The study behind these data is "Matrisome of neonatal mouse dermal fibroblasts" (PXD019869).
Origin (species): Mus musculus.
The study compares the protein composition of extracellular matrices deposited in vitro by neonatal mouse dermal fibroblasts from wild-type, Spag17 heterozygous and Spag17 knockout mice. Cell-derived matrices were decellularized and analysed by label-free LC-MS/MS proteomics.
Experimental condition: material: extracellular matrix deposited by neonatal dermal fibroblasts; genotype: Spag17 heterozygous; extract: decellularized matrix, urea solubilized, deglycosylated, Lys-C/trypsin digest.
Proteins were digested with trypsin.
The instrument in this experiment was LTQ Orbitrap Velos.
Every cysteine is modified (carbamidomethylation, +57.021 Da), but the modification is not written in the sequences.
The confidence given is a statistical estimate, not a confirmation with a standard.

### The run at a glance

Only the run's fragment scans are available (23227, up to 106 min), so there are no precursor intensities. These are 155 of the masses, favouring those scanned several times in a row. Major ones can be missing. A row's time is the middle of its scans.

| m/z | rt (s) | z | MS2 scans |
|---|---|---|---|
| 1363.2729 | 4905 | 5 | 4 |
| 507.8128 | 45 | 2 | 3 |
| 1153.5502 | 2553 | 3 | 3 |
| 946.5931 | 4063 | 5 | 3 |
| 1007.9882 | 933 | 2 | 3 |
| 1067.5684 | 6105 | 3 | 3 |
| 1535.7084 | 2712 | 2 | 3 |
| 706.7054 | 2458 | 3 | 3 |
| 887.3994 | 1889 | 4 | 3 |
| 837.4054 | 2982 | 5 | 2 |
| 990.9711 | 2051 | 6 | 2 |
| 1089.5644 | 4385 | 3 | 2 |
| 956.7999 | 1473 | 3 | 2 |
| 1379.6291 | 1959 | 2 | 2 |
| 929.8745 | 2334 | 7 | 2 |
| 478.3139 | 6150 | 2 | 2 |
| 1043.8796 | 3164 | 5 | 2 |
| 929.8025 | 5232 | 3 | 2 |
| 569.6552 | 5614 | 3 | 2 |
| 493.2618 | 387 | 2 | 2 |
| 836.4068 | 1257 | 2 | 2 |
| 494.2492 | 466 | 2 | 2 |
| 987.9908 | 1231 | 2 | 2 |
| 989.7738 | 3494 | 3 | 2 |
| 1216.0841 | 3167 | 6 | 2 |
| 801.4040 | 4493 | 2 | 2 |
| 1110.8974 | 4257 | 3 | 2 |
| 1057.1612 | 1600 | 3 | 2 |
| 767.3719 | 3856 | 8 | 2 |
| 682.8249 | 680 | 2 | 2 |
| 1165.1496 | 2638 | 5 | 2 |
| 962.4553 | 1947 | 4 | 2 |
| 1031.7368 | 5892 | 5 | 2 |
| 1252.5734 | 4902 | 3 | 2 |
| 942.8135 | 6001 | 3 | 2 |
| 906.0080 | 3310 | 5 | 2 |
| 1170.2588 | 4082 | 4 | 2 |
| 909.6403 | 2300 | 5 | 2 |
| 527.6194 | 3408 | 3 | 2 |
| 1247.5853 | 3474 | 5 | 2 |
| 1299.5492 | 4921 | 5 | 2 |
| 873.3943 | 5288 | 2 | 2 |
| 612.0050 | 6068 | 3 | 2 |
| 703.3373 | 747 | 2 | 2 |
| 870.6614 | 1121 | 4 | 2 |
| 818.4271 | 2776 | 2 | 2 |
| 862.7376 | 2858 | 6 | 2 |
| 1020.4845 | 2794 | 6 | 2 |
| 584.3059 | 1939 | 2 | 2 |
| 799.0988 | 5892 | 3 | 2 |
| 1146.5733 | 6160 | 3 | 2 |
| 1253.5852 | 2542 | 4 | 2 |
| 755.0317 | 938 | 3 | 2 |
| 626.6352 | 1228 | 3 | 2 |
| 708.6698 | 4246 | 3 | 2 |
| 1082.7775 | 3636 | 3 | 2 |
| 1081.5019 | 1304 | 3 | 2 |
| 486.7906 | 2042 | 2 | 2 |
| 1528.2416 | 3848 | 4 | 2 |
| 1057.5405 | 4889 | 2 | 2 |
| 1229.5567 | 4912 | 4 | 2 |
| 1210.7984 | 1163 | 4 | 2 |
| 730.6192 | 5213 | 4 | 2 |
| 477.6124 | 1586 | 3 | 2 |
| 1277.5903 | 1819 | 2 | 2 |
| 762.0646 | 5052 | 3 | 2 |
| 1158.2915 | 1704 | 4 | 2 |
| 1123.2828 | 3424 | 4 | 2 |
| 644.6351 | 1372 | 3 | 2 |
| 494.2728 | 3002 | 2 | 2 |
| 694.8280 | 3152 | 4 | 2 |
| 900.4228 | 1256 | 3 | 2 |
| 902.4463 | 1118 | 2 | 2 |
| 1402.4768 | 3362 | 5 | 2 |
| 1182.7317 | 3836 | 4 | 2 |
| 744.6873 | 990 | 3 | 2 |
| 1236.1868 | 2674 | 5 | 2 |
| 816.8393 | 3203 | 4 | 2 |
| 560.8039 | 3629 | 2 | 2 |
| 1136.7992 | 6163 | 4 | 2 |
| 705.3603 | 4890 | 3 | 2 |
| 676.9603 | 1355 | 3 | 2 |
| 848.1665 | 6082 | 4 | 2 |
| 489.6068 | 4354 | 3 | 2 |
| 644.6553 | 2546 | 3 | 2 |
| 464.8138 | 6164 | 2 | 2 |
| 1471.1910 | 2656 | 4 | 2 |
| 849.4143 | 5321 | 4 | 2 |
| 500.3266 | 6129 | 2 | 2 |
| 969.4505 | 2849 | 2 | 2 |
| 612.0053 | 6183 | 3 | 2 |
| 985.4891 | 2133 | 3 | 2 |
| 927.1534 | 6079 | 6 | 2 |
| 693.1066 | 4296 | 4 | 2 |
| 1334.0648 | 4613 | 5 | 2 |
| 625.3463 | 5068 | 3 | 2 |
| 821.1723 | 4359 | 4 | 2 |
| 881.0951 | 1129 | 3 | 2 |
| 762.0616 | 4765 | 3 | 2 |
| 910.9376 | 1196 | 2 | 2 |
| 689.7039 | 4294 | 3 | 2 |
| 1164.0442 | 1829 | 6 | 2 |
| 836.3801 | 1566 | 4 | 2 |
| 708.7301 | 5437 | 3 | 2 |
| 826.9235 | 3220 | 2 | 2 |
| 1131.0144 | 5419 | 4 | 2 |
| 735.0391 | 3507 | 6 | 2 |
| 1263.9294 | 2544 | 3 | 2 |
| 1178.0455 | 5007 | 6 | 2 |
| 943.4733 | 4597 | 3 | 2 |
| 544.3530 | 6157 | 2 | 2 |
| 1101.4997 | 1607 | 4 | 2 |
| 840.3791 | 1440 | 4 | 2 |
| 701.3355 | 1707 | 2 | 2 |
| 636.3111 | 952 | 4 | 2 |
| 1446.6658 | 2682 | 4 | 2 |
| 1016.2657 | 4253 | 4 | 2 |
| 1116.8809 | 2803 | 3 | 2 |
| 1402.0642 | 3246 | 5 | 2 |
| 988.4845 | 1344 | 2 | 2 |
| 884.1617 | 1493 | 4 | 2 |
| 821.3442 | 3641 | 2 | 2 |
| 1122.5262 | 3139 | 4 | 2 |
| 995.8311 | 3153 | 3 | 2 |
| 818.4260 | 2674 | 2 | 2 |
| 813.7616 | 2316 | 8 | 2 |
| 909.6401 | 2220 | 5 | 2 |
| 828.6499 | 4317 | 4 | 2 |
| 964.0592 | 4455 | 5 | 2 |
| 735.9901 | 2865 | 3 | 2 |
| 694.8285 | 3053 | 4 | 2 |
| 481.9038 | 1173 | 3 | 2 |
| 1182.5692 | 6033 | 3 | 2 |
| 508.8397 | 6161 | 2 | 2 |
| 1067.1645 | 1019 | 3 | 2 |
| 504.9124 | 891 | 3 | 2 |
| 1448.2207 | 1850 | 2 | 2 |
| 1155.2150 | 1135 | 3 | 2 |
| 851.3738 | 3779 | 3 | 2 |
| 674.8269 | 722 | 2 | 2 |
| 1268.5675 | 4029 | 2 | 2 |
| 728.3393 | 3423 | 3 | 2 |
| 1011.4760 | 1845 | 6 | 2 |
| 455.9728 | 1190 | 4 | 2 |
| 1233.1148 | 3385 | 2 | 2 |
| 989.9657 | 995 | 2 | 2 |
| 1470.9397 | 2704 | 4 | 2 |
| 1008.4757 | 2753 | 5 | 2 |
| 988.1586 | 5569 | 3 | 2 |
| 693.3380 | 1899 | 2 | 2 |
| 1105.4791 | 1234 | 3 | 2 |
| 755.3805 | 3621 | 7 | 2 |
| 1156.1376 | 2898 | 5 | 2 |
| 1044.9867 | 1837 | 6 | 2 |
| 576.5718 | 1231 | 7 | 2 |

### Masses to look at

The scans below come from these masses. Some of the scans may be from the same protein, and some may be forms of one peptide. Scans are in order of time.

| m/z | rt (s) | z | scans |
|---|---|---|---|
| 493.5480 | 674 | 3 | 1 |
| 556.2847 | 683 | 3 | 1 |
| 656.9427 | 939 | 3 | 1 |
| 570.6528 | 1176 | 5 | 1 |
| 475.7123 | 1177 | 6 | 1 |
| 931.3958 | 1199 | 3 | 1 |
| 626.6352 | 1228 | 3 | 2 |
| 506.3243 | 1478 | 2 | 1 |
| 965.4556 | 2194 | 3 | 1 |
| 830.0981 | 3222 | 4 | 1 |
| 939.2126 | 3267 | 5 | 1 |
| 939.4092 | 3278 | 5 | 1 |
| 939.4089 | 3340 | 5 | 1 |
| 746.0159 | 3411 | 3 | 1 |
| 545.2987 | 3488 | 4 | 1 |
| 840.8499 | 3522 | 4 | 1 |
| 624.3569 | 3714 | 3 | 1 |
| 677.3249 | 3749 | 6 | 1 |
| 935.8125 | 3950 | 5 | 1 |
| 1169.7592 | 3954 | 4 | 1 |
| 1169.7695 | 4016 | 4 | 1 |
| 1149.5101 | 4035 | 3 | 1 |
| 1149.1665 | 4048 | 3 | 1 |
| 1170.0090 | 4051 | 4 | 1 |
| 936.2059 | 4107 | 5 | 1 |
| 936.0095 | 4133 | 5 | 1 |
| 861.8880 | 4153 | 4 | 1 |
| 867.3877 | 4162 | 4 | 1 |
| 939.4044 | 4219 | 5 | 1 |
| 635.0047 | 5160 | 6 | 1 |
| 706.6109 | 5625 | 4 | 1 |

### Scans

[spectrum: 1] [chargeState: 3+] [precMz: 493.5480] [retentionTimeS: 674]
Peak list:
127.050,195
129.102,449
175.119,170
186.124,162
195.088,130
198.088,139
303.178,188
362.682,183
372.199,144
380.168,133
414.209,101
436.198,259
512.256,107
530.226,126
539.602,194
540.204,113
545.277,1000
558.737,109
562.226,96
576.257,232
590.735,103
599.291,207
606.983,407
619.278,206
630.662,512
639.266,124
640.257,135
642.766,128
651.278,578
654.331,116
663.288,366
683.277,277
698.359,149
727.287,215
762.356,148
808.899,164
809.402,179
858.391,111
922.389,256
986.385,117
Labelled peaks: 175.119: y1 +R; 436.198: y4 +GM(+15.99)G; 640.257: y6 +GM(+15.99); 727.287: y7 +S; 986.385: y9 +CV; 562.226: y10++ +H; 590.735: y11++ +G; 683.277: y13++ +GQ; 372.199: y4-CH4SO; 576.257: y6-CH4SO; 663.288: y7-CH4SO; 762.356: y8-CH4SO; 922.389: y9-CH4SO; 530.226: y10-CH4SO++; 558.737: y11-CH4SO++; 651.278: y13-CH4SO++
Sequences that fit:
  IGQGHCVSGM(+15.99)GM(+15.99)GR	0.99

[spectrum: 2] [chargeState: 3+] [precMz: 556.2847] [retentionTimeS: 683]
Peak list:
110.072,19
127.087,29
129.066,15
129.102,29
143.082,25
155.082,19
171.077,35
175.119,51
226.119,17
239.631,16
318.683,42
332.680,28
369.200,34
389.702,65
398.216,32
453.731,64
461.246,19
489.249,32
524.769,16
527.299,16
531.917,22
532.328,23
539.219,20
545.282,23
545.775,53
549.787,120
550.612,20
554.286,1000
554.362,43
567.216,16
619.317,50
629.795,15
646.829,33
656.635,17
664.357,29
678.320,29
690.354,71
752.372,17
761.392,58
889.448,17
Labelled peaks: 175.119: y1 +R; 461.246: y4 +SAQ; 619.317: y6 +SA; 690.354: y7 +A; 761.392: y8 +A; 889.448: y9 +Q; 527.299: b5; 664.357: b6 +H; 332.680: b6++; 389.702: b7++ +N; 453.731: b8++ +Q; 489.249: b9++ +A; 524.769: b10++ +A; 646.829: y13-H2O++; 550.612: precursor-NH3+++; 110.072: Imm-H
Sequences that fit:
  ARELGHNQAASASAQR	0.99

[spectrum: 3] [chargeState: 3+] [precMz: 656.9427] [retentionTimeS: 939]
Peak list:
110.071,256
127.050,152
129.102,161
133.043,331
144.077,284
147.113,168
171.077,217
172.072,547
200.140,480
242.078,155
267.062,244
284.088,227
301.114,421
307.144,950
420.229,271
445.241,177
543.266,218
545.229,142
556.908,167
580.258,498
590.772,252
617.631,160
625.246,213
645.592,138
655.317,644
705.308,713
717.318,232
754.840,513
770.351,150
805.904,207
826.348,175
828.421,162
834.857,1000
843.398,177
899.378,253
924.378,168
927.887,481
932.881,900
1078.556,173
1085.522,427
Labelled peaks: 147.113: y1 +K; 307.144: y2 +C; 420.229: y3 +I; 580.258: y4 +C; 717.318: y5 +H; 590.772: y9++; 705.308: y11++ +ND; 754.840: y12++ +V; 834.857: y13++ +C; 556.908: y13+++; 899.378: y14++ +E; 927.887: y15++ +G; 172.072: b2 +NG; 301.114: b3 +E; 545.229: b10++; 129.102: y1-H2O; 826.348: y13-NH3++; 284.088: b3-NH3; 144.077: a2; 110.071: Imm-H; 133.043: Imm-C(cam)
Sequences that fit:
  NGECVNDRGSYHCICK	0.99

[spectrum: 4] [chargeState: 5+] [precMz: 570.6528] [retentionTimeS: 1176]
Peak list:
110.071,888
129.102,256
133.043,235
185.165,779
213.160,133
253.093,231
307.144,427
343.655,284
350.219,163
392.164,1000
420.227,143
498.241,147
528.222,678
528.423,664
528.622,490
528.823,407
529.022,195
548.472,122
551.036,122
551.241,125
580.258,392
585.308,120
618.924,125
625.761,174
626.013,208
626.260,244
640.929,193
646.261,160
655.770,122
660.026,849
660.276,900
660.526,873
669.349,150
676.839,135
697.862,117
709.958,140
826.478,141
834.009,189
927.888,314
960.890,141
Relative to scan 3, this peptide measures about 880.42 Da heavier. Recurring here: scan 3's y2, y3, y4 and y15++.
Labelled peaks: 307.144: y2 +CK; 420.227: y3 +I; 580.258: y4 +C; 927.888: y15++; 618.924: y15+++; 834.009: y20+++; 528.222: y21^5 +H; 213.160: b2 +VI; 350.219: b3 +H; 498.241: b8++; 129.102: y1-H2O; 185.165: a2; 110.071: Imm-H; 133.043: Imm-C(cam); 528.423: y21^5 isotope; 528.622: y21^5 2nd isotope; 528.823: y21^5 3rd isotope
Sequences that fit:
  VIHDVCRN(+0.98)GECVNDRGSYHCICK	0.85

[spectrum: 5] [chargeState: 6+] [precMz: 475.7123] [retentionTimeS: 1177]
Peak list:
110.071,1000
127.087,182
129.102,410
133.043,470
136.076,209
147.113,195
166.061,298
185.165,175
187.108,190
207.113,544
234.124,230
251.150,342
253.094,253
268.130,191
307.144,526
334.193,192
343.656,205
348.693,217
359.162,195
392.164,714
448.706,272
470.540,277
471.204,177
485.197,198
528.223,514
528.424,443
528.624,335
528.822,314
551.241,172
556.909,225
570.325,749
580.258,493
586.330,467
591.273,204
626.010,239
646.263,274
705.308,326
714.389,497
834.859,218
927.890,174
Same neutral mass as scan 4, at another charge and at about the same time. Shared peaks include scan 4's y2, y4 and y15++.
Labelled peaks: 147.113: y1 +K; 307.144: y2 +C; 580.258: y4 +CI; 359.162: y5++ +H; 705.308: y11++; 470.540: y11+++; 834.859: y13++ +CV; 556.909: y13+++; 927.890: y15++ +GE; 591.273: b10++; 129.102: y1-H2O; 185.165: a2; 110.071: Imm-H; 133.043: Imm-C(cam); 136.076: Imm-Y
Sequences that fit:
  VIHDVCRN(+0.98)GECVNDRGSYHCICK	0.80

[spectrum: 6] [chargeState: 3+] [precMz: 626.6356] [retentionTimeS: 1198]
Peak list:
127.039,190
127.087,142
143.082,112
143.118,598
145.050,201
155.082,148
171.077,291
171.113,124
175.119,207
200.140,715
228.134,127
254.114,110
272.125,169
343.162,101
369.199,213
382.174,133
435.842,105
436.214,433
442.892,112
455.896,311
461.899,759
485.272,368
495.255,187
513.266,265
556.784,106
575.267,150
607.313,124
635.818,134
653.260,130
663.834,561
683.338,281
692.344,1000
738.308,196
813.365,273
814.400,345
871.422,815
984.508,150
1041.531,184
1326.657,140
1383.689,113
Labelled peaks: 175.119: y1 +R; 984.508: y8; 1041.531: y9 +G; 1326.657: y12 +MGP
Sequences that fit:
  AEHTLMGPGGSTHRRDR	0.60

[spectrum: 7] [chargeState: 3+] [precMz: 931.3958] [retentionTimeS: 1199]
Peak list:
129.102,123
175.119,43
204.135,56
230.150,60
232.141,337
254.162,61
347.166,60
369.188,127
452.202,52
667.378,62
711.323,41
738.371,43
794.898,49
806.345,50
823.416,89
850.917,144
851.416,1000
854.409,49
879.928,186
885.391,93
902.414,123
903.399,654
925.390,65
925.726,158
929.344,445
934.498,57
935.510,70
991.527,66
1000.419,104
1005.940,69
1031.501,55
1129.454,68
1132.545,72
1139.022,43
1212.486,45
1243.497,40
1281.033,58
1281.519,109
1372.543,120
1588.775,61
Labelled peaks: 175.119: y1 +R; 232.141: y2 +G; 347.166: y3 +N(+0.98); 806.345: y7; 903.399: y8 +P; 452.202: y8++; 1031.501: y9 +K; 1132.545: y10 +T; 1212.486: y21++; 254.162: b2 +RP; 369.188: b3 +D; 885.391: b8; 1000.419: b9 +D; 1129.454: b10 +E; 1243.497: b11 +N; 1372.543: b12 +E; 1281.033: b22++; 925.390: precursor-H2O+++; 925.726: precursor-NH3+++; 230.150: int(TK)
Sequences that fit:
  RPDGEGCIDENECQTKPGICEN(+0.98)GR	0.99

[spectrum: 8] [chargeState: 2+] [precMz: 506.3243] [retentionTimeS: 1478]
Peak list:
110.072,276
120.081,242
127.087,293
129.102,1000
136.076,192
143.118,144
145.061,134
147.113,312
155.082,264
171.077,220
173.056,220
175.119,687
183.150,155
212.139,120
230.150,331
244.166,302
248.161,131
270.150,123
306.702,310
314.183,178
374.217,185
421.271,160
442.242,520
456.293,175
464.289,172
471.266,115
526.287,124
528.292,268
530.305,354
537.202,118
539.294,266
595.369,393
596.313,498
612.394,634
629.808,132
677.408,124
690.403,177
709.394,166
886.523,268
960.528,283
Labelled peaks: no ion series assigned
Sequences that fit: unassigned

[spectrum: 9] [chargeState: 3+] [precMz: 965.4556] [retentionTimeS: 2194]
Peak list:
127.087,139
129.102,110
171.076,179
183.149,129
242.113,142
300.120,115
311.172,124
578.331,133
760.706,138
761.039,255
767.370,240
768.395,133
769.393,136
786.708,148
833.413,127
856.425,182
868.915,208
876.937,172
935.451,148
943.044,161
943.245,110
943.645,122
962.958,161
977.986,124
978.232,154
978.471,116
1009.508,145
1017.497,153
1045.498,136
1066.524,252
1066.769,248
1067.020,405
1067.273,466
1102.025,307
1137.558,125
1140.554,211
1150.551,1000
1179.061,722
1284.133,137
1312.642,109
Labelled peaks: no ion series assigned
Sequences that fit: unknown

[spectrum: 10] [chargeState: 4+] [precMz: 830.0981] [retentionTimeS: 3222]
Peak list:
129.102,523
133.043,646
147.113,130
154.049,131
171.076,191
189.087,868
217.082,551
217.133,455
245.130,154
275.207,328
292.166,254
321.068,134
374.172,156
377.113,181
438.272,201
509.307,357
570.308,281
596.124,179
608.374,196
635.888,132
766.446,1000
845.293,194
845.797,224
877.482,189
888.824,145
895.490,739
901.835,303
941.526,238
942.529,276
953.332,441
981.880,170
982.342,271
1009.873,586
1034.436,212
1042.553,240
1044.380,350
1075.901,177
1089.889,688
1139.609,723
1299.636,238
Labelled peaks: 147.113: y1 +K; 275.207: y2 +K; 438.272: y3 +Y; 509.307: y4 +A; 608.374: y5 +V; 766.446: y7 +GT; 895.490: y8 +E; 1042.553: y9 +F; 1139.609: y10 +P; 570.308: y10++; 1299.636: y11 +C; 1034.436: y26+++; 217.082: b2 +SE; 377.113: b3 +C; 953.332: b16++; 635.888: b16+++; 1009.873: b17++ +I; 1089.889: b18++ +C; 129.102: y1-H2O; 877.482: y8-H2O; 189.087: a2; 217.133: int(PF-CO); 245.130: int(PF); 292.166: int(YK); 321.068: int(CC); 374.172: int(PFE); 596.124: int(CCCD); 133.043: Imm-C(cam)
Sequences that fit:
  SECCCDGGRGWGPHCEICPFEGTVAYKK	0.99

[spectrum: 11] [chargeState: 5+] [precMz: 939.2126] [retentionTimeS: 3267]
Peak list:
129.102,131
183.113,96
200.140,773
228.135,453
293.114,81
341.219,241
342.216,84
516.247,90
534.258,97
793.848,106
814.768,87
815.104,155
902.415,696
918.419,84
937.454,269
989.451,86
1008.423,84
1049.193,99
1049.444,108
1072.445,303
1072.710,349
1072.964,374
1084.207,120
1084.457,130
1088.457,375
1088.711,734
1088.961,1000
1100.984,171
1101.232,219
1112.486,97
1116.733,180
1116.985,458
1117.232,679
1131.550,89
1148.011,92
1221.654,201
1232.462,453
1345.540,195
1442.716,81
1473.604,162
Labelled peaks: 902.415: y8; 1131.550: y10 +TK; 228.135: b2 +NL; 341.219: b3 +I; 200.140: a2
Sequences that fit:
  NLIGTYMCICGP(+15.99)GYQRRPDGEGCIDENECQTKPGICENGR picked at isotope +1	0.50

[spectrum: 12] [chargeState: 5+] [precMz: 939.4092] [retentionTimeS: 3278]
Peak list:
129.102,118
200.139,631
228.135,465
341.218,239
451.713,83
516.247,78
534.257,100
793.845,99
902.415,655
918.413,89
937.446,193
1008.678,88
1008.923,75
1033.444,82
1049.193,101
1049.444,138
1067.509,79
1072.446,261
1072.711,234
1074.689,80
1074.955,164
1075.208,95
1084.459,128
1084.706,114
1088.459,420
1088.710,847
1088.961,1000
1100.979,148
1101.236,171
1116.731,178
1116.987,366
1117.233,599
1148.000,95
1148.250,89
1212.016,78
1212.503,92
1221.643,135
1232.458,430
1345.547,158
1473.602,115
Labelled peaks: 902.415: y8; 451.713: y8++; 1212.016: y21++; 228.135: b2 +NL; 341.218: b3 +I; 200.139: a2
Sequences that fit:
  NLIGTYMCICGP(+15.99)GYQRRPDGEGCIDENECQTKPGICENGR picked at isotope +2	0.45

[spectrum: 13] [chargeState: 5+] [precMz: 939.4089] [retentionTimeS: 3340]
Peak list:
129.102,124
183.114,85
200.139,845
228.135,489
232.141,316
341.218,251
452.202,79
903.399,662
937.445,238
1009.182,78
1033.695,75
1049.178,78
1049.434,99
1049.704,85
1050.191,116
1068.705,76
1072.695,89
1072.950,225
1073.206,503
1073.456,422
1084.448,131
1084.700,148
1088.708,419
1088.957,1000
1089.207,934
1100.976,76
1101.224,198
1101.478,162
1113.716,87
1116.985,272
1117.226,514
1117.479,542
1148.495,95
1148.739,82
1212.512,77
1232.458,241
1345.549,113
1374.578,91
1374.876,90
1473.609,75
Labelled peaks: 232.141: y2 +GR; 903.399: y8; 452.202: y8++; 228.135: b2 +NL; 341.218: b3 +I; 200.139: a2
Sequences that fit:
  NLIGTYMCICGP(+15.99)GYQRRPDGEGCIDEN(+0.98)ECQTKPGICEN(+0.98)GR	0.30
  NLIGTYM(+15.99)CICGPGYQRRPDGEGCIDENECQTKPGICEN(+0.98)GR picked at isotope +1	0.20

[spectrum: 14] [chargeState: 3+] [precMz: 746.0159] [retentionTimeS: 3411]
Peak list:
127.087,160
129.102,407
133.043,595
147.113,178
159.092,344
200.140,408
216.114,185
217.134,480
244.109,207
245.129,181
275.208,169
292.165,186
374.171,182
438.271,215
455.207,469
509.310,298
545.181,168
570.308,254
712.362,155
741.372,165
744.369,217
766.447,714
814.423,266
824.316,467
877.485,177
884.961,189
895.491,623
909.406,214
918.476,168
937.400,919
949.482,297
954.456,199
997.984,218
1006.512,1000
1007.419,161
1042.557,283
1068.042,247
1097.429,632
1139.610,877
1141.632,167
Compared with scan 10, this peptide measures about 1081.34 Da lighter. Shared peaks include that scan's y2, y3, y4, y7, y8, y9, y10 and y10++.
Labelled peaks: 147.113: y1 +K; 275.208: y2 +K; 438.271: y3 +Y; 509.310: y4 +A; 766.447: y7 +GTV; 895.491: y8 +E; 1042.557: y9 +F; 1139.610: y10 +P; 570.308: y10++; 244.109: b2 +GW; 824.316: b7; 937.400: b8 +I; 1097.429: b9 +C; 129.102: y1-H2O; 877.485: y8-H2O; 216.114: a2; 909.406: a8; 217.134: int(PF-CO); 245.129: int(PF); 292.165: int(YK); 374.171: int(PFE); 133.043: Imm-C(cam); 159.092: Imm-W
Sequences that fit:
  GWGPHCEICPFEGTVAYKK	0.99

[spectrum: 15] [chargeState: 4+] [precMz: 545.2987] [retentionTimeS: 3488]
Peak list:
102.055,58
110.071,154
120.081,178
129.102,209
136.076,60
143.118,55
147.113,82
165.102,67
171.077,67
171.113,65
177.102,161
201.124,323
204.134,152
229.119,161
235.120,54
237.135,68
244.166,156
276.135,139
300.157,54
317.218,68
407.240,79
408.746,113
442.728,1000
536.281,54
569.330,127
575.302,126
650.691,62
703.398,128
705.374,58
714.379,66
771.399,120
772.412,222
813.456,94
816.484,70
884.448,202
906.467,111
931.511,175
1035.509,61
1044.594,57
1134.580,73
Labelled peaks: 147.113: y1 +K; 204.134: y2 +G; 317.218: y3 +I; 575.302: y5 +EE; 703.398: y6 +K; 816.484: y7 +L; 408.746: y7++; 931.511: y8 +D; 1044.594: y9 +I; 772.412: y14++; 650.691: y18+++; 229.119: b2 +VE; 1134.580: b11; 129.102: y1-H2O; 201.124: a2; 300.157: int(EGI); 407.240: int(GIVH); 102.055: Imm-E; 110.071: Imm-H
Sequences that fit:
  VEGIVHPTTAEIDLKEEIGK	0.99

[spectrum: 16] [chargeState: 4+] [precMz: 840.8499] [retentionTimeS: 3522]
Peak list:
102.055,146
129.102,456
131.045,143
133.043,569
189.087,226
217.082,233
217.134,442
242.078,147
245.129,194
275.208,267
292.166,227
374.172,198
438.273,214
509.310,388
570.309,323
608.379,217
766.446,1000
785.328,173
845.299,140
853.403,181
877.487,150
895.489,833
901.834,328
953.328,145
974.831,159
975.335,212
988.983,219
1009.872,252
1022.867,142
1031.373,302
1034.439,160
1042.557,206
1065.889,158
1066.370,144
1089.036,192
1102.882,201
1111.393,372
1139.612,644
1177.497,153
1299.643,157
Labelled peaks: 275.208: y2 +KK; 438.273: y3 +Y; 509.310: y4 +A; 608.379: y5 +V; 766.446: y7 +GT; 895.489: y8 +E; 1042.557: y9 +F; 1139.612: y10 +P; 570.309: y10++; 1299.643: y11 +C; 1034.439: y26+++; 131.045: b1 +(+43.01)-S; 974.831: b16++; 1031.373: b17++ +I; 1111.393: b18++ +C; 129.102: y1-H2O; 877.487: y8-H2O; 242.078: b2-H2O; 1022.867: b17-NH3++; 1102.882: b18-NH3++; 217.134: int(PF-CO); 245.129: int(PF); 292.166: int(YK); 374.172: int(PFE); 102.055: Imm-E; 133.043: Imm-C(cam); 975.335: b16++ isotope
Sequences that fit:
  (+43.01)-SECCCDGGRGWGPHCEICPFEGTVAYKK	0.30

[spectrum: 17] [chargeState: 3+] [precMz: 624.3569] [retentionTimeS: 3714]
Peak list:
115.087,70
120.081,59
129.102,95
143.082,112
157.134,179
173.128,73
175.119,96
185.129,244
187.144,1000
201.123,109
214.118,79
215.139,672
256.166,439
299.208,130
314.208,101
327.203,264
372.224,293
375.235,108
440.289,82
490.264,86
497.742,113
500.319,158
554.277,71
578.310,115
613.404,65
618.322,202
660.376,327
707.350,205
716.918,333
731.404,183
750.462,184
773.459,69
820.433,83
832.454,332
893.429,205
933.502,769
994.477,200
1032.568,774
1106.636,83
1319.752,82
Labelled peaks: no ion series assigned
Sequences that fit: no reliable match
Some peaks fit a peptide that may have been co-isolated: LAAAILGGVDQIHIKPGAK, charge 3, m/z 624.70; its peaks: 185.129: b2; 256.166: b3; 327.203: b4; 372.224: y4; 440.289: b5; 500.319: y5; 613.404: y6; 750.462: y7; 1106.636: y10; 1319.752: y13

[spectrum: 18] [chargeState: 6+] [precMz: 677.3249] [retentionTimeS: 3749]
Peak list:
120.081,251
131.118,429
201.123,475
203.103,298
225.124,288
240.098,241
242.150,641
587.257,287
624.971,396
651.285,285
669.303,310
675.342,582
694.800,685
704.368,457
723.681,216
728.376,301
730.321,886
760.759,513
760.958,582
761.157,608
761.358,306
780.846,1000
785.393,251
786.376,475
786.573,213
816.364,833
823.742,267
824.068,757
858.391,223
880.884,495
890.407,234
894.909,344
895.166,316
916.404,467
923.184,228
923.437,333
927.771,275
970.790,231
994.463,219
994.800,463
Labelled peaks: 587.257: y9++; 651.285: y10++ +Q; 694.800: y11++ +S; 730.321: y12++ +A; 780.846: y13++ +T; 816.364: y14++ +A; 880.884: y15++ +E; 916.404: y16++ +A; 927.771: y24+++; 970.790: y25+++ +E; 994.463: y26+++ +A; 242.150: b2 +IQ; 225.124: b2-NH3; 994.800: y26+++ isotope
Sequences that fit:
  IQQLEEAHQAETEALRHELAEATASQHRAESECER picked at isotope +1	0.85

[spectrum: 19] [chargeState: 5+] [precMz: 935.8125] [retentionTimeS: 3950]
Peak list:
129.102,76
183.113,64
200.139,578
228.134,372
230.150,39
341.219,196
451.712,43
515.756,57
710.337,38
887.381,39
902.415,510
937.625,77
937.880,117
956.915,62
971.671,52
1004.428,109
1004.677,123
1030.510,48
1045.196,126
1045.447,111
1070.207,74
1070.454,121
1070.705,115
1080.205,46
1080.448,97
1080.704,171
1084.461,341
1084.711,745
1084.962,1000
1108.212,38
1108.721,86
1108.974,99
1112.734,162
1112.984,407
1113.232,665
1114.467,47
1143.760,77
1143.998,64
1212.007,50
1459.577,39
Labelled peaks: 902.415: y8; 451.712: y8++; 1030.510: y9 +K; 515.756: y9++; 1212.007: y21++; 228.134: b2 +NL; 341.219: b3 +I; 887.381: y15-H2O++; 200.139: a2
Sequences that fit:
  NLIGTYMCICGPGYQRRPDGEGCIDENECQTKPGICENGR	0.60

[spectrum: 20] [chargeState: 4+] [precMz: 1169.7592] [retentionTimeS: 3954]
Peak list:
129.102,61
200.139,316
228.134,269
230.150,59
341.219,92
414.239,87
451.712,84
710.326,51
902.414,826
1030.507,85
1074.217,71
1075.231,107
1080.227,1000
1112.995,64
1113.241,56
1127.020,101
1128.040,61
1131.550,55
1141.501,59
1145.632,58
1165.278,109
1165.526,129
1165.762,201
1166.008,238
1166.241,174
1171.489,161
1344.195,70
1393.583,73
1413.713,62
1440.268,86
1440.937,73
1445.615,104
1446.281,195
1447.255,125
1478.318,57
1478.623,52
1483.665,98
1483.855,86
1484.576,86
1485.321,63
Labelled peaks: 902.414: y8; 451.712: y8++; 1030.507: y9 +K; 1131.550: y10 +T; 710.326: y12++ +CQ; 1445.615: y37+++; 228.134: b2 +NL; 341.219: b3 +I; 1127.020: b19++; 200.139: a2
Sequences that fit:
  NLIGTYMCICGPGYQRRPDGEGCIDENECQTKPGICENGR picked at isotope +1	0.30
  NLIGTYMCICGPGYQRRPDGEGCIDEN(+0.98)ECQTKPGICENGR	0.30
Either deamidation, or the instrument picked a heavier isotope.

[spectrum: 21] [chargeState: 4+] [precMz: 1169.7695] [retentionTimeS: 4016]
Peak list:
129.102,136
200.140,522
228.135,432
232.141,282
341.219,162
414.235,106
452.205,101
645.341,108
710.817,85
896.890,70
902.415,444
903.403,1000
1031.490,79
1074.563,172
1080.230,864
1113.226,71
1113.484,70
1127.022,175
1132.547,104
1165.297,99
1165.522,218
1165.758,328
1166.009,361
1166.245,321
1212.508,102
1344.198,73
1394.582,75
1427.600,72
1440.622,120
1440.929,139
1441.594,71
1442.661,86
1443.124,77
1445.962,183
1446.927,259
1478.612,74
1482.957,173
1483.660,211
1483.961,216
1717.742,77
Against scan 7, this peptide measures about 1883.88 Da heavier. Shared peaks include that scan's y2, y8, y8++, y9, y10 and y21++.
Labelled peaks: 232.141: y2 +GR; 903.403: y8; 452.205: y8++; 1031.490: y9 +K; 1132.547: y10 +T; 710.817: y12++ +CQ; 896.890: y15++ +ENE; 1212.508: y21++; 1445.962: y37+++; 1483.660: y38+++ +I; 228.135: b2 +NL; 341.219: b3 +I; 1127.022: b19++; 1442.661: b25++; 200.140: a2; 1165.522: precursor-NH3++++
Sequences that fit:
  NLIGTYMCICGPGYQRRPDGEGCIDENECQTKPGICEN(+0.98)GR	0.60

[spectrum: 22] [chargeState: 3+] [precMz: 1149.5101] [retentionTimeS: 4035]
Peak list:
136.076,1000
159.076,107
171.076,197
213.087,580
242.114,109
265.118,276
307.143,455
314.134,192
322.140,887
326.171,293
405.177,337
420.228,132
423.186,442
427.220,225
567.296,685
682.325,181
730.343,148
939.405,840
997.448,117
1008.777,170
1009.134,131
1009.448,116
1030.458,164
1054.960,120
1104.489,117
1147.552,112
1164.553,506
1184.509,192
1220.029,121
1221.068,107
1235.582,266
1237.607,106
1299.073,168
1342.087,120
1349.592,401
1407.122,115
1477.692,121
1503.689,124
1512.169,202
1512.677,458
Labelled peaks: 307.143: y2 +CK; 420.228: y3 +I; 567.296: y4 +F; 682.325: y5 +N(+0.98); 939.405: y7 +PC; 1164.553: y9 +PK; 1235.582: y10 +A; 1477.692: y12 +NQ; 997.448: y16++; 1054.960: y17++ +D; 1104.489: y18++ +V; 1184.509: y19++ +C; 1220.029: y20++ +A; 1299.073: y22++ +GT; 1349.592: y23++ +T; 1512.169: y26++ +PDI; 159.076: b2 +TG; 322.140: b3 +Y; 423.186: b4 +T; 405.177: b4-H2O; 730.343: b7-H2O; 213.087: int(PD); 265.118: int(YT); 314.134: int(TPD); 326.171: int(PDI); 427.220: int(TPDI); 136.076: Imm-Y; 1512.677: y26++ isotope
Sequences that fit:
  TGYTPDITGTACVDLNECNQAPKPCN(+0.98)FICK picked at isotope +1	0.90

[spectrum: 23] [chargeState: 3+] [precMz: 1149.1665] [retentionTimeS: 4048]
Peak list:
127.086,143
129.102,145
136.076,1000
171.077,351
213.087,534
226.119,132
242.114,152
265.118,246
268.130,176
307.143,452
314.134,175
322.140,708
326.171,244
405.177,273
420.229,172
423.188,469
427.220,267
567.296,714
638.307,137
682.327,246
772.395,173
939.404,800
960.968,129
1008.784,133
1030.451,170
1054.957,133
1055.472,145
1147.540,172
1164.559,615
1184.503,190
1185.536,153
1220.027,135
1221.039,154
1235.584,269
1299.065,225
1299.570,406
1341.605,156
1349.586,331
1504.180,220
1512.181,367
Labelled peaks: 307.143: y2 +CK; 420.229: y3 +I; 567.296: y4 +F; 682.327: y5 +N(+0.98); 939.404: y7 +PC; 1164.559: y9 +PK; 1235.584: y10 +A; 1054.957: y17++; 1184.503: y19++ +CV; 1220.027: y20++ +A; 1299.065: y22++ +GT; 1349.586: y23++ +T; 1512.181: y26++ +PDI; 322.140: b3 +TGY; 423.188: b4 +T; 129.102: y1-H2O; 1147.540: y9-NH3; 405.177: b4-H2O; 213.087: int(PD); 265.118: int(YT); 314.134: int(TPD); 326.171: int(PDI); 427.220: int(TPDI); 136.076: Imm-Y; 1299.570: y22++ isotope
Sequences that fit:
  TGYTPDITGTACVDLNECNQAPKPCN(+0.98)FICK	0.90

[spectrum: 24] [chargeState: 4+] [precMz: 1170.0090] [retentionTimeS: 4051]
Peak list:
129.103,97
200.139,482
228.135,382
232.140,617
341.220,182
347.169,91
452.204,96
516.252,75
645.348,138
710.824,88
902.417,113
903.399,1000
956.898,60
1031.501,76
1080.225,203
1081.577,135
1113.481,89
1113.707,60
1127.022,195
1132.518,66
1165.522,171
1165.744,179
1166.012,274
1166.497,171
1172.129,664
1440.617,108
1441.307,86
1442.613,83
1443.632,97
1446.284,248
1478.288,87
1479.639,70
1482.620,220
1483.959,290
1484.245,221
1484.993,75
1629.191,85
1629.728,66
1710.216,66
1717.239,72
Labelled peaks: 232.140: y2 +GR; 347.169: y3 +N(+0.98); 903.399: y8; 452.204: y8++; 1031.501: y9 +K; 516.252: y9++; 710.824: y12++ +CQT; 228.135: b2 +NL; 341.220: b3 +I; 1127.022: b19++; 1717.239: y30-NH3++; 200.139: a2
Sequences that fit:
  NLIGTYMCICGPGYQRRPDGEGCIDENECQTKPGICEN(+0.98)GR picked at isotope +1	0.25
  NLIGTYMCICGPGYQRRPDGEGCIDEN(+0.98)ECQTKPGICEN(+0.98)GR	0.25
Either deamidation, or the instrument picked a heavier isotope.

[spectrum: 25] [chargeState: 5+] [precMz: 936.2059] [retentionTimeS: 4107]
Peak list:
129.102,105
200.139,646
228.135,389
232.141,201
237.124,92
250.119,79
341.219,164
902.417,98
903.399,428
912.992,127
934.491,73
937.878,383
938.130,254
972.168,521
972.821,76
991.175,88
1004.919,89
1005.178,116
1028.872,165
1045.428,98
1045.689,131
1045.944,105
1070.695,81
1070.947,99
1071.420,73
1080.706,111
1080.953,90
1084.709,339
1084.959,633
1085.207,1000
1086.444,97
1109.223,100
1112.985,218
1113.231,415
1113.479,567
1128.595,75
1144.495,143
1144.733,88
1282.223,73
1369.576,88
Labelled peaks: 232.141: y2 +GR; 903.399: y8; 228.135: b2 +NL; 341.219: b3 +I; 200.139: a2
Sequences that fit:
  NLIGTYMCICGPGYQRRPDGEGCIDENECQTKPGICEN(+0.98)GR picked at isotope +1	0.25
  NLIGTYMCICGPGYQRRPDGEGCIDEN(+0.98)ECQTKPGICEN(+0.98)GR	0.15
  NLIGTYMCICGPGYQ(+0.98)RRPDGEGCIDENECQTKPGICEN(+0.98)GR	0.05
  NLIGTYMCICGPGYQRRPDGEGCIDENECQ(+0.98)TKPGICEN(+0.98)GR	0.05

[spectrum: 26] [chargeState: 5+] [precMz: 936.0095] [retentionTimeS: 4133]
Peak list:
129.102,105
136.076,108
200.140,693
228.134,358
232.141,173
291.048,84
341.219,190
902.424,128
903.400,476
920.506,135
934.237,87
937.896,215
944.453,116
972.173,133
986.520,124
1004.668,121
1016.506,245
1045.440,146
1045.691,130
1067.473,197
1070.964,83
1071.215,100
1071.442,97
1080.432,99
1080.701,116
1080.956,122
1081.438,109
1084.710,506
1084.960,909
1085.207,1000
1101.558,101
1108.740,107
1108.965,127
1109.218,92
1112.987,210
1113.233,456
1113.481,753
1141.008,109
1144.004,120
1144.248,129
Labelled peaks: 232.141: y2 +GR; 903.400: y8; 228.134: b2 +NL; 341.219: b3 +I; 200.140: a2; 136.076: Imm-Y
Sequences that fit:
  NLIGTYMCICGPGYQRRPDGEGCIDENECQTKPGICEN(+0.98)GR	0.55

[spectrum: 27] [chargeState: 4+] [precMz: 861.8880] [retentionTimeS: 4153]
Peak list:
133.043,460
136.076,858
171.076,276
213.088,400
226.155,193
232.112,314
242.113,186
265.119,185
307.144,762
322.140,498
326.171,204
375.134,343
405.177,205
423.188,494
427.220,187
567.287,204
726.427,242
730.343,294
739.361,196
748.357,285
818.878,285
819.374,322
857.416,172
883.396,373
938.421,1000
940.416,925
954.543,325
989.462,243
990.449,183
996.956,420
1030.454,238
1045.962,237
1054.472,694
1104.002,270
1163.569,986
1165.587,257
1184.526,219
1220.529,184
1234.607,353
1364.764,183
Against scan 23, this peptide measures about 0.95 Da lighter. The peaks in common include that scan's b3, b4 and y2. Shifted by that mass, divided by the ion's charge: scan 23's y10 to 1234.607, y17++ to 1054.472.
Labelled peaks: 307.144: y2 +CK; 938.421: y7; 1163.569: y9 +PK; 1234.607: y10 +A; 818.878: y13++ +CNQ; 883.396: y14++ +E; 940.416: y15++ +N; 996.956: y16++ +L; 1054.472: y17++ +D; 1104.002: y18++ +V; 322.140: b3 +TGY; 423.188: b4 +T; 748.357: b7 +PDI; 1045.962: y17-NH3++; 405.177: b4-H2O; 730.343: b7-H2O; 989.462: b10-H2O; 1220.529: b12-H2O; 213.088: int(PD); 226.155: int(PK); 265.119: int(YT); 326.171: int(PDI); 375.134: int(CVD); 427.220: int(TPDI); 133.043: Imm-C(cam); 136.076: Imm-Y; 819.374: y13++ isotope
Sequences that fit:
  TGYTPDITGTACVDLNECNQAPKPCNFICK	0.90

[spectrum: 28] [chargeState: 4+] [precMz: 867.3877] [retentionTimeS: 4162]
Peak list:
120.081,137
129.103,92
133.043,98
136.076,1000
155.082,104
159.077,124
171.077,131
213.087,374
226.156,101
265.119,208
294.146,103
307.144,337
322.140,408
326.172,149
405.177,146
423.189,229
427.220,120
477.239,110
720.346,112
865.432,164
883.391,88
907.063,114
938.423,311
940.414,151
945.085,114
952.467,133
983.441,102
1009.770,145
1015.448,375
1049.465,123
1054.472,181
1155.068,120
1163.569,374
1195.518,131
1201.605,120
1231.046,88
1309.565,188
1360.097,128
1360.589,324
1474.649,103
Labelled peaks: 307.144: y2 +CK; 938.423: y7; 1163.569: y9 +PK; 883.391: y14++; 940.414: y15++ +N; 1309.565: y22++; 1360.097: y23++ +T; 907.063: y23+++; 1015.448: y26+++ +PDI; 159.077: b2 +TG; 322.140: b3 +Y; 423.189: b4 +T; 129.103: y1-H2O; 405.177: b4-H2O; 294.146: a3; 213.087: int(PD); 226.156: int(PK); 265.119: int(YT); 326.172: int(PDI); 427.220: int(TPDI); 120.081: Imm-F; 133.043: Imm-C(cam); 136.076: Imm-Y; 1360.589: y23++ isotope
Sequences that fit:
  TGYTPDITGTACVDLNECNQAPKPCNFICK with a sodium ion in place of a proton (+21.982 Da); the site is not settled	0.40

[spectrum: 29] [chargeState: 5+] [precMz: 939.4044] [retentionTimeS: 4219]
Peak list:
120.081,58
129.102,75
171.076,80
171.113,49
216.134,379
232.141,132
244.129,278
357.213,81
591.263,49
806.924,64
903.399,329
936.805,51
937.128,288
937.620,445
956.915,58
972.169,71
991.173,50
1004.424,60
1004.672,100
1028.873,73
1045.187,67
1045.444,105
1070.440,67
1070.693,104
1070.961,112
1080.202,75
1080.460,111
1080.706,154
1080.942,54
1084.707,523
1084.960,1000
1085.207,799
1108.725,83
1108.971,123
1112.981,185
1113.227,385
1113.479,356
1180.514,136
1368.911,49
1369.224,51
Labelled peaks: 232.141: y2 +GR; 903.399: y8
Sequences that fit:
  NLIGTYMCICGP(+15.99)GYQ(+0.98)RRPDGEGCIDENECQTKPGICEN(+0.98)GR	0.30
  NLIGTYM(+15.99)CICGPGYQRRPDGEGCIDENECQTKPGICEN(+0.98)GR picked at isotope +1	0.10
  NLIGTYM(+15.99)CICGPGYQRRPDGEGCIDEN(+0.98)ECQTKPGICEN(+0.98)GR	0.05
  N(+0.98)LIGTYM(+15.99)CICGPGYQRRPDGEGCIDENECQTKPGICEN(+0.98)GR	0.05

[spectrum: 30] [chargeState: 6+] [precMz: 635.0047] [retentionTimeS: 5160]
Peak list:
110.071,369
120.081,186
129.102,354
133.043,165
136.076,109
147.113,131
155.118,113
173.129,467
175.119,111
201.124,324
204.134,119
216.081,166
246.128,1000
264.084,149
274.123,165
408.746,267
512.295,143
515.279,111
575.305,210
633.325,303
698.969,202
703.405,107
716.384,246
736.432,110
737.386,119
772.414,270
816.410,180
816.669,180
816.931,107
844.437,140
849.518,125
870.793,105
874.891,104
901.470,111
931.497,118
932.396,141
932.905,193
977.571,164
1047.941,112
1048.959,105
Labelled peaks: 147.113: y1 +K; 204.134: y2 +G; 575.305: y5 +EEI; 703.405: y6 +K; 408.746: y7++ +L; 772.414: y14++; 515.279: y14+++; 201.124: b2 +LS; 129.102: y1-H2O; 173.129: a2; 110.071: Imm-H
Sequences that fit:
  LSLTQSDISHIGSMRVEGIVHPTTAEIDLKEEIGK picked at isotope +1	0.60

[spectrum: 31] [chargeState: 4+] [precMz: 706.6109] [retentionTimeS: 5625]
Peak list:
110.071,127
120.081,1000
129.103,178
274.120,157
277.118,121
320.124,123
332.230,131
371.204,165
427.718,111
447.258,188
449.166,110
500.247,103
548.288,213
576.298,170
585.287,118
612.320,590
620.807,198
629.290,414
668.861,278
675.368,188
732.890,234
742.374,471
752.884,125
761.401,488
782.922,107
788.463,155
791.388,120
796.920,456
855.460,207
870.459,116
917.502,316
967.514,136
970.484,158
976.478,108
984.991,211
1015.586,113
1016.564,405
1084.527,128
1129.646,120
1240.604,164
Labelled peaks: 371.204: y3 +HSK; 500.247: y4 +E; 629.290: y5 +E; 742.374: y6 +I; 855.460: y7 +L; 970.484: y8 +D; 1084.527: y9 +N; 427.718: b7++; 967.514: b8 +L; 548.288: b9++ +Q; 612.320: b10++ +Q; 668.861: b11++ +L; 732.890: b12++ +Q; 761.401: b13++ +G; 796.920: b14++ +A; 870.459: b15++ +F; 984.991: b17++ +ND; 129.103: y1-H2O; 120.081: b2-NH3++; 752.884: b13-NH3++; 976.478: b17-NH3++; 277.118: int(EF); 110.071: Imm-H
Sequences that fit:
  VREFANHLQQLQGAFNDLIEEHSK	0.99

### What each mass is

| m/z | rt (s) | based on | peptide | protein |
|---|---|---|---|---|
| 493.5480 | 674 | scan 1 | IGQGHCVSGM(+15.99)GM(+15.99)GR | Fbn1 |
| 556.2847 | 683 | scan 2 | ARELGHNQAASASAQR | Numa1 |
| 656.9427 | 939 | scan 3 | NGECVNDRGSYHCICK | Fbn1 |
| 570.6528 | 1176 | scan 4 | VIHDVCRN(+0.98)GECVNDRGSYHCICK | Fbn1 |
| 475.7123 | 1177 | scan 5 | VIHDVCRN(+0.98)GECVNDRGSYHCICK (uncertain) | Fbn1, if the peptide is right |
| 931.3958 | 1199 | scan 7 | RPDGEGCIDENECQTKPGICEN(+0.98)GR | Fbn1 |
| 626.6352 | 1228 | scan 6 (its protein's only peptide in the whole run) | AEHTLMGPGGSTHRRDR (uncertain) | Git1, if the peptide is right (rests on one peptide) |
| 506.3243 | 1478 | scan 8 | not assigned | - |
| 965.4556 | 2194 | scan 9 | not assigned | - |
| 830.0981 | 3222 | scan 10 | SECCCDGGRGWGPHCEICPFEGTVAYKK | Fbn1 |
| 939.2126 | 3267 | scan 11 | NLIGTYMCICGP(+15.99)GYQRRPDGEGCIDENECQTKPGICENGR picked at isotope +1 (uncertain) | Fbn1, if the peptide is right |
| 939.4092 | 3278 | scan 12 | NLIGTYMCICGP(+15.99)GYQRRPDGEGCIDENECQTKPGICENGR picked at isotope +2 (only a guess) | Fbn1, if the peptide is right |
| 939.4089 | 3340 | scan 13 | NLIGTYMCICGP(+15.99)GYQRRPDGEGCIDEN(+0.98)ECQTKPGICEN(+0.98)GR (only a guess) | Fbn1, if the peptide is right |
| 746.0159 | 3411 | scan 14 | GWGPHCEICPFEGTVAYKK | Fbn1 |
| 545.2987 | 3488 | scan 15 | VEGIVHPTTAEIDLKEEIGK | Macroh2a2 |
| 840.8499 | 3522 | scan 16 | (+43.01)-SECCCDGGRGWGPHCEICPFEGTVAYKK (only a guess) | Fbn1, if the peptide is right |
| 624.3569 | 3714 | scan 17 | not assigned | - |
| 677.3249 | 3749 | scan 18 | IQQLEEAHQAETEALRHELAEATASQHRAESECER picked at isotope +1 | Numa1 |
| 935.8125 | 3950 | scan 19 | NLIGTYMCICGPGYQRRPDGEGCIDENECQTKPGICENGR (uncertain) | Fbn1, if the peptide is right |
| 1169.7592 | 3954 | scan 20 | NLIGTYMCICGPGYQRRPDGEGCIDENECQTKPGICENGR picked at isotope +1 (only a guess) | Fbn1, if the peptide is right |
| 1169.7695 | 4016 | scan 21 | NLIGTYMCICGPGYQRRPDGEGCIDENECQTKPGICEN(+0.98)GR (uncertain) | Fbn1, if the peptide is right |
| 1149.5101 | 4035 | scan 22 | TGYTPDITGTACVDLNECNQAPKPCN(+0.98)FICK picked at isotope +1 | Fbn1 |
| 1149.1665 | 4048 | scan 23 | TGYTPDITGTACVDLNECNQAPKPCN(+0.98)FICK | Fbn1 |
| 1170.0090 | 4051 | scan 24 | NLIGTYMCICGPGYQRRPDGEGCIDENECQTKPGICEN(+0.98)GR picked at isotope +1 (only a guess) | Fbn1, if the peptide is right |
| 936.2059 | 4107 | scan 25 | NLIGTYMCICGPGYQRRPDGEGCIDENECQTKPGICEN(+0.98)GR picked at isotope +1 (only a guess) | Fbn1, if the peptide is right |
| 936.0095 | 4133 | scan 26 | NLIGTYMCICGPGYQRRPDGEGCIDENECQTKPGICEN(+0.98)GR (uncertain) | Fbn1, if the peptide is right |
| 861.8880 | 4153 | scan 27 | TGYTPDITGTACVDLNECNQAPKPCNFICK | Fbn1 |
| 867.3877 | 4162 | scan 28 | TGYTPDITGTACVDLNECNQAPKPCNFICK, carrying a sodium ion in place of a proton (+21.982 Da) at an undetermined site (only a guess) | Fbn1, if the peptide is right |
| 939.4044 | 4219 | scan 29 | NLIGTYMCICGP(+15.99)GYQ(+0.98)RRPDGEGCIDENECQTKPGICEN(+0.98)GR (only a guess) | Fbn1, if the peptide is right |
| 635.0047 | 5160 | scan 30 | LSLTQSDISHIGSMRVEGIVHPTTAEIDLKEEIGK picked at isotope +1 (uncertain) | Macroh2a2, if the peptide is right |
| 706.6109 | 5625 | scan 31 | VREFANHLQQLQGAFNDLIEEHSK | Numa1 |

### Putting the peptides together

- Scans 1, 3, 4, 7, 10, 14, 22, 23 and 27: 7 peptides of Fibrillin-1 (Fbn1, Q61554). These scans cover residues 2285-2308, 2363-2390, 2410-2462 and 2683-2696 of its 2873 residues. Scans 5, 11, 12, 13, 16, 19, 20, 21, 24, 25, 26, 28 and 29 may belong here too.
- Scans 2, 18 and 31: 3 peptides of Nuclear mitotic apparatus protein 1 (Numa1, E9Q7G0). These scans cover residues 325-348, 765-799 and 1171-1186 of its 2094 residues.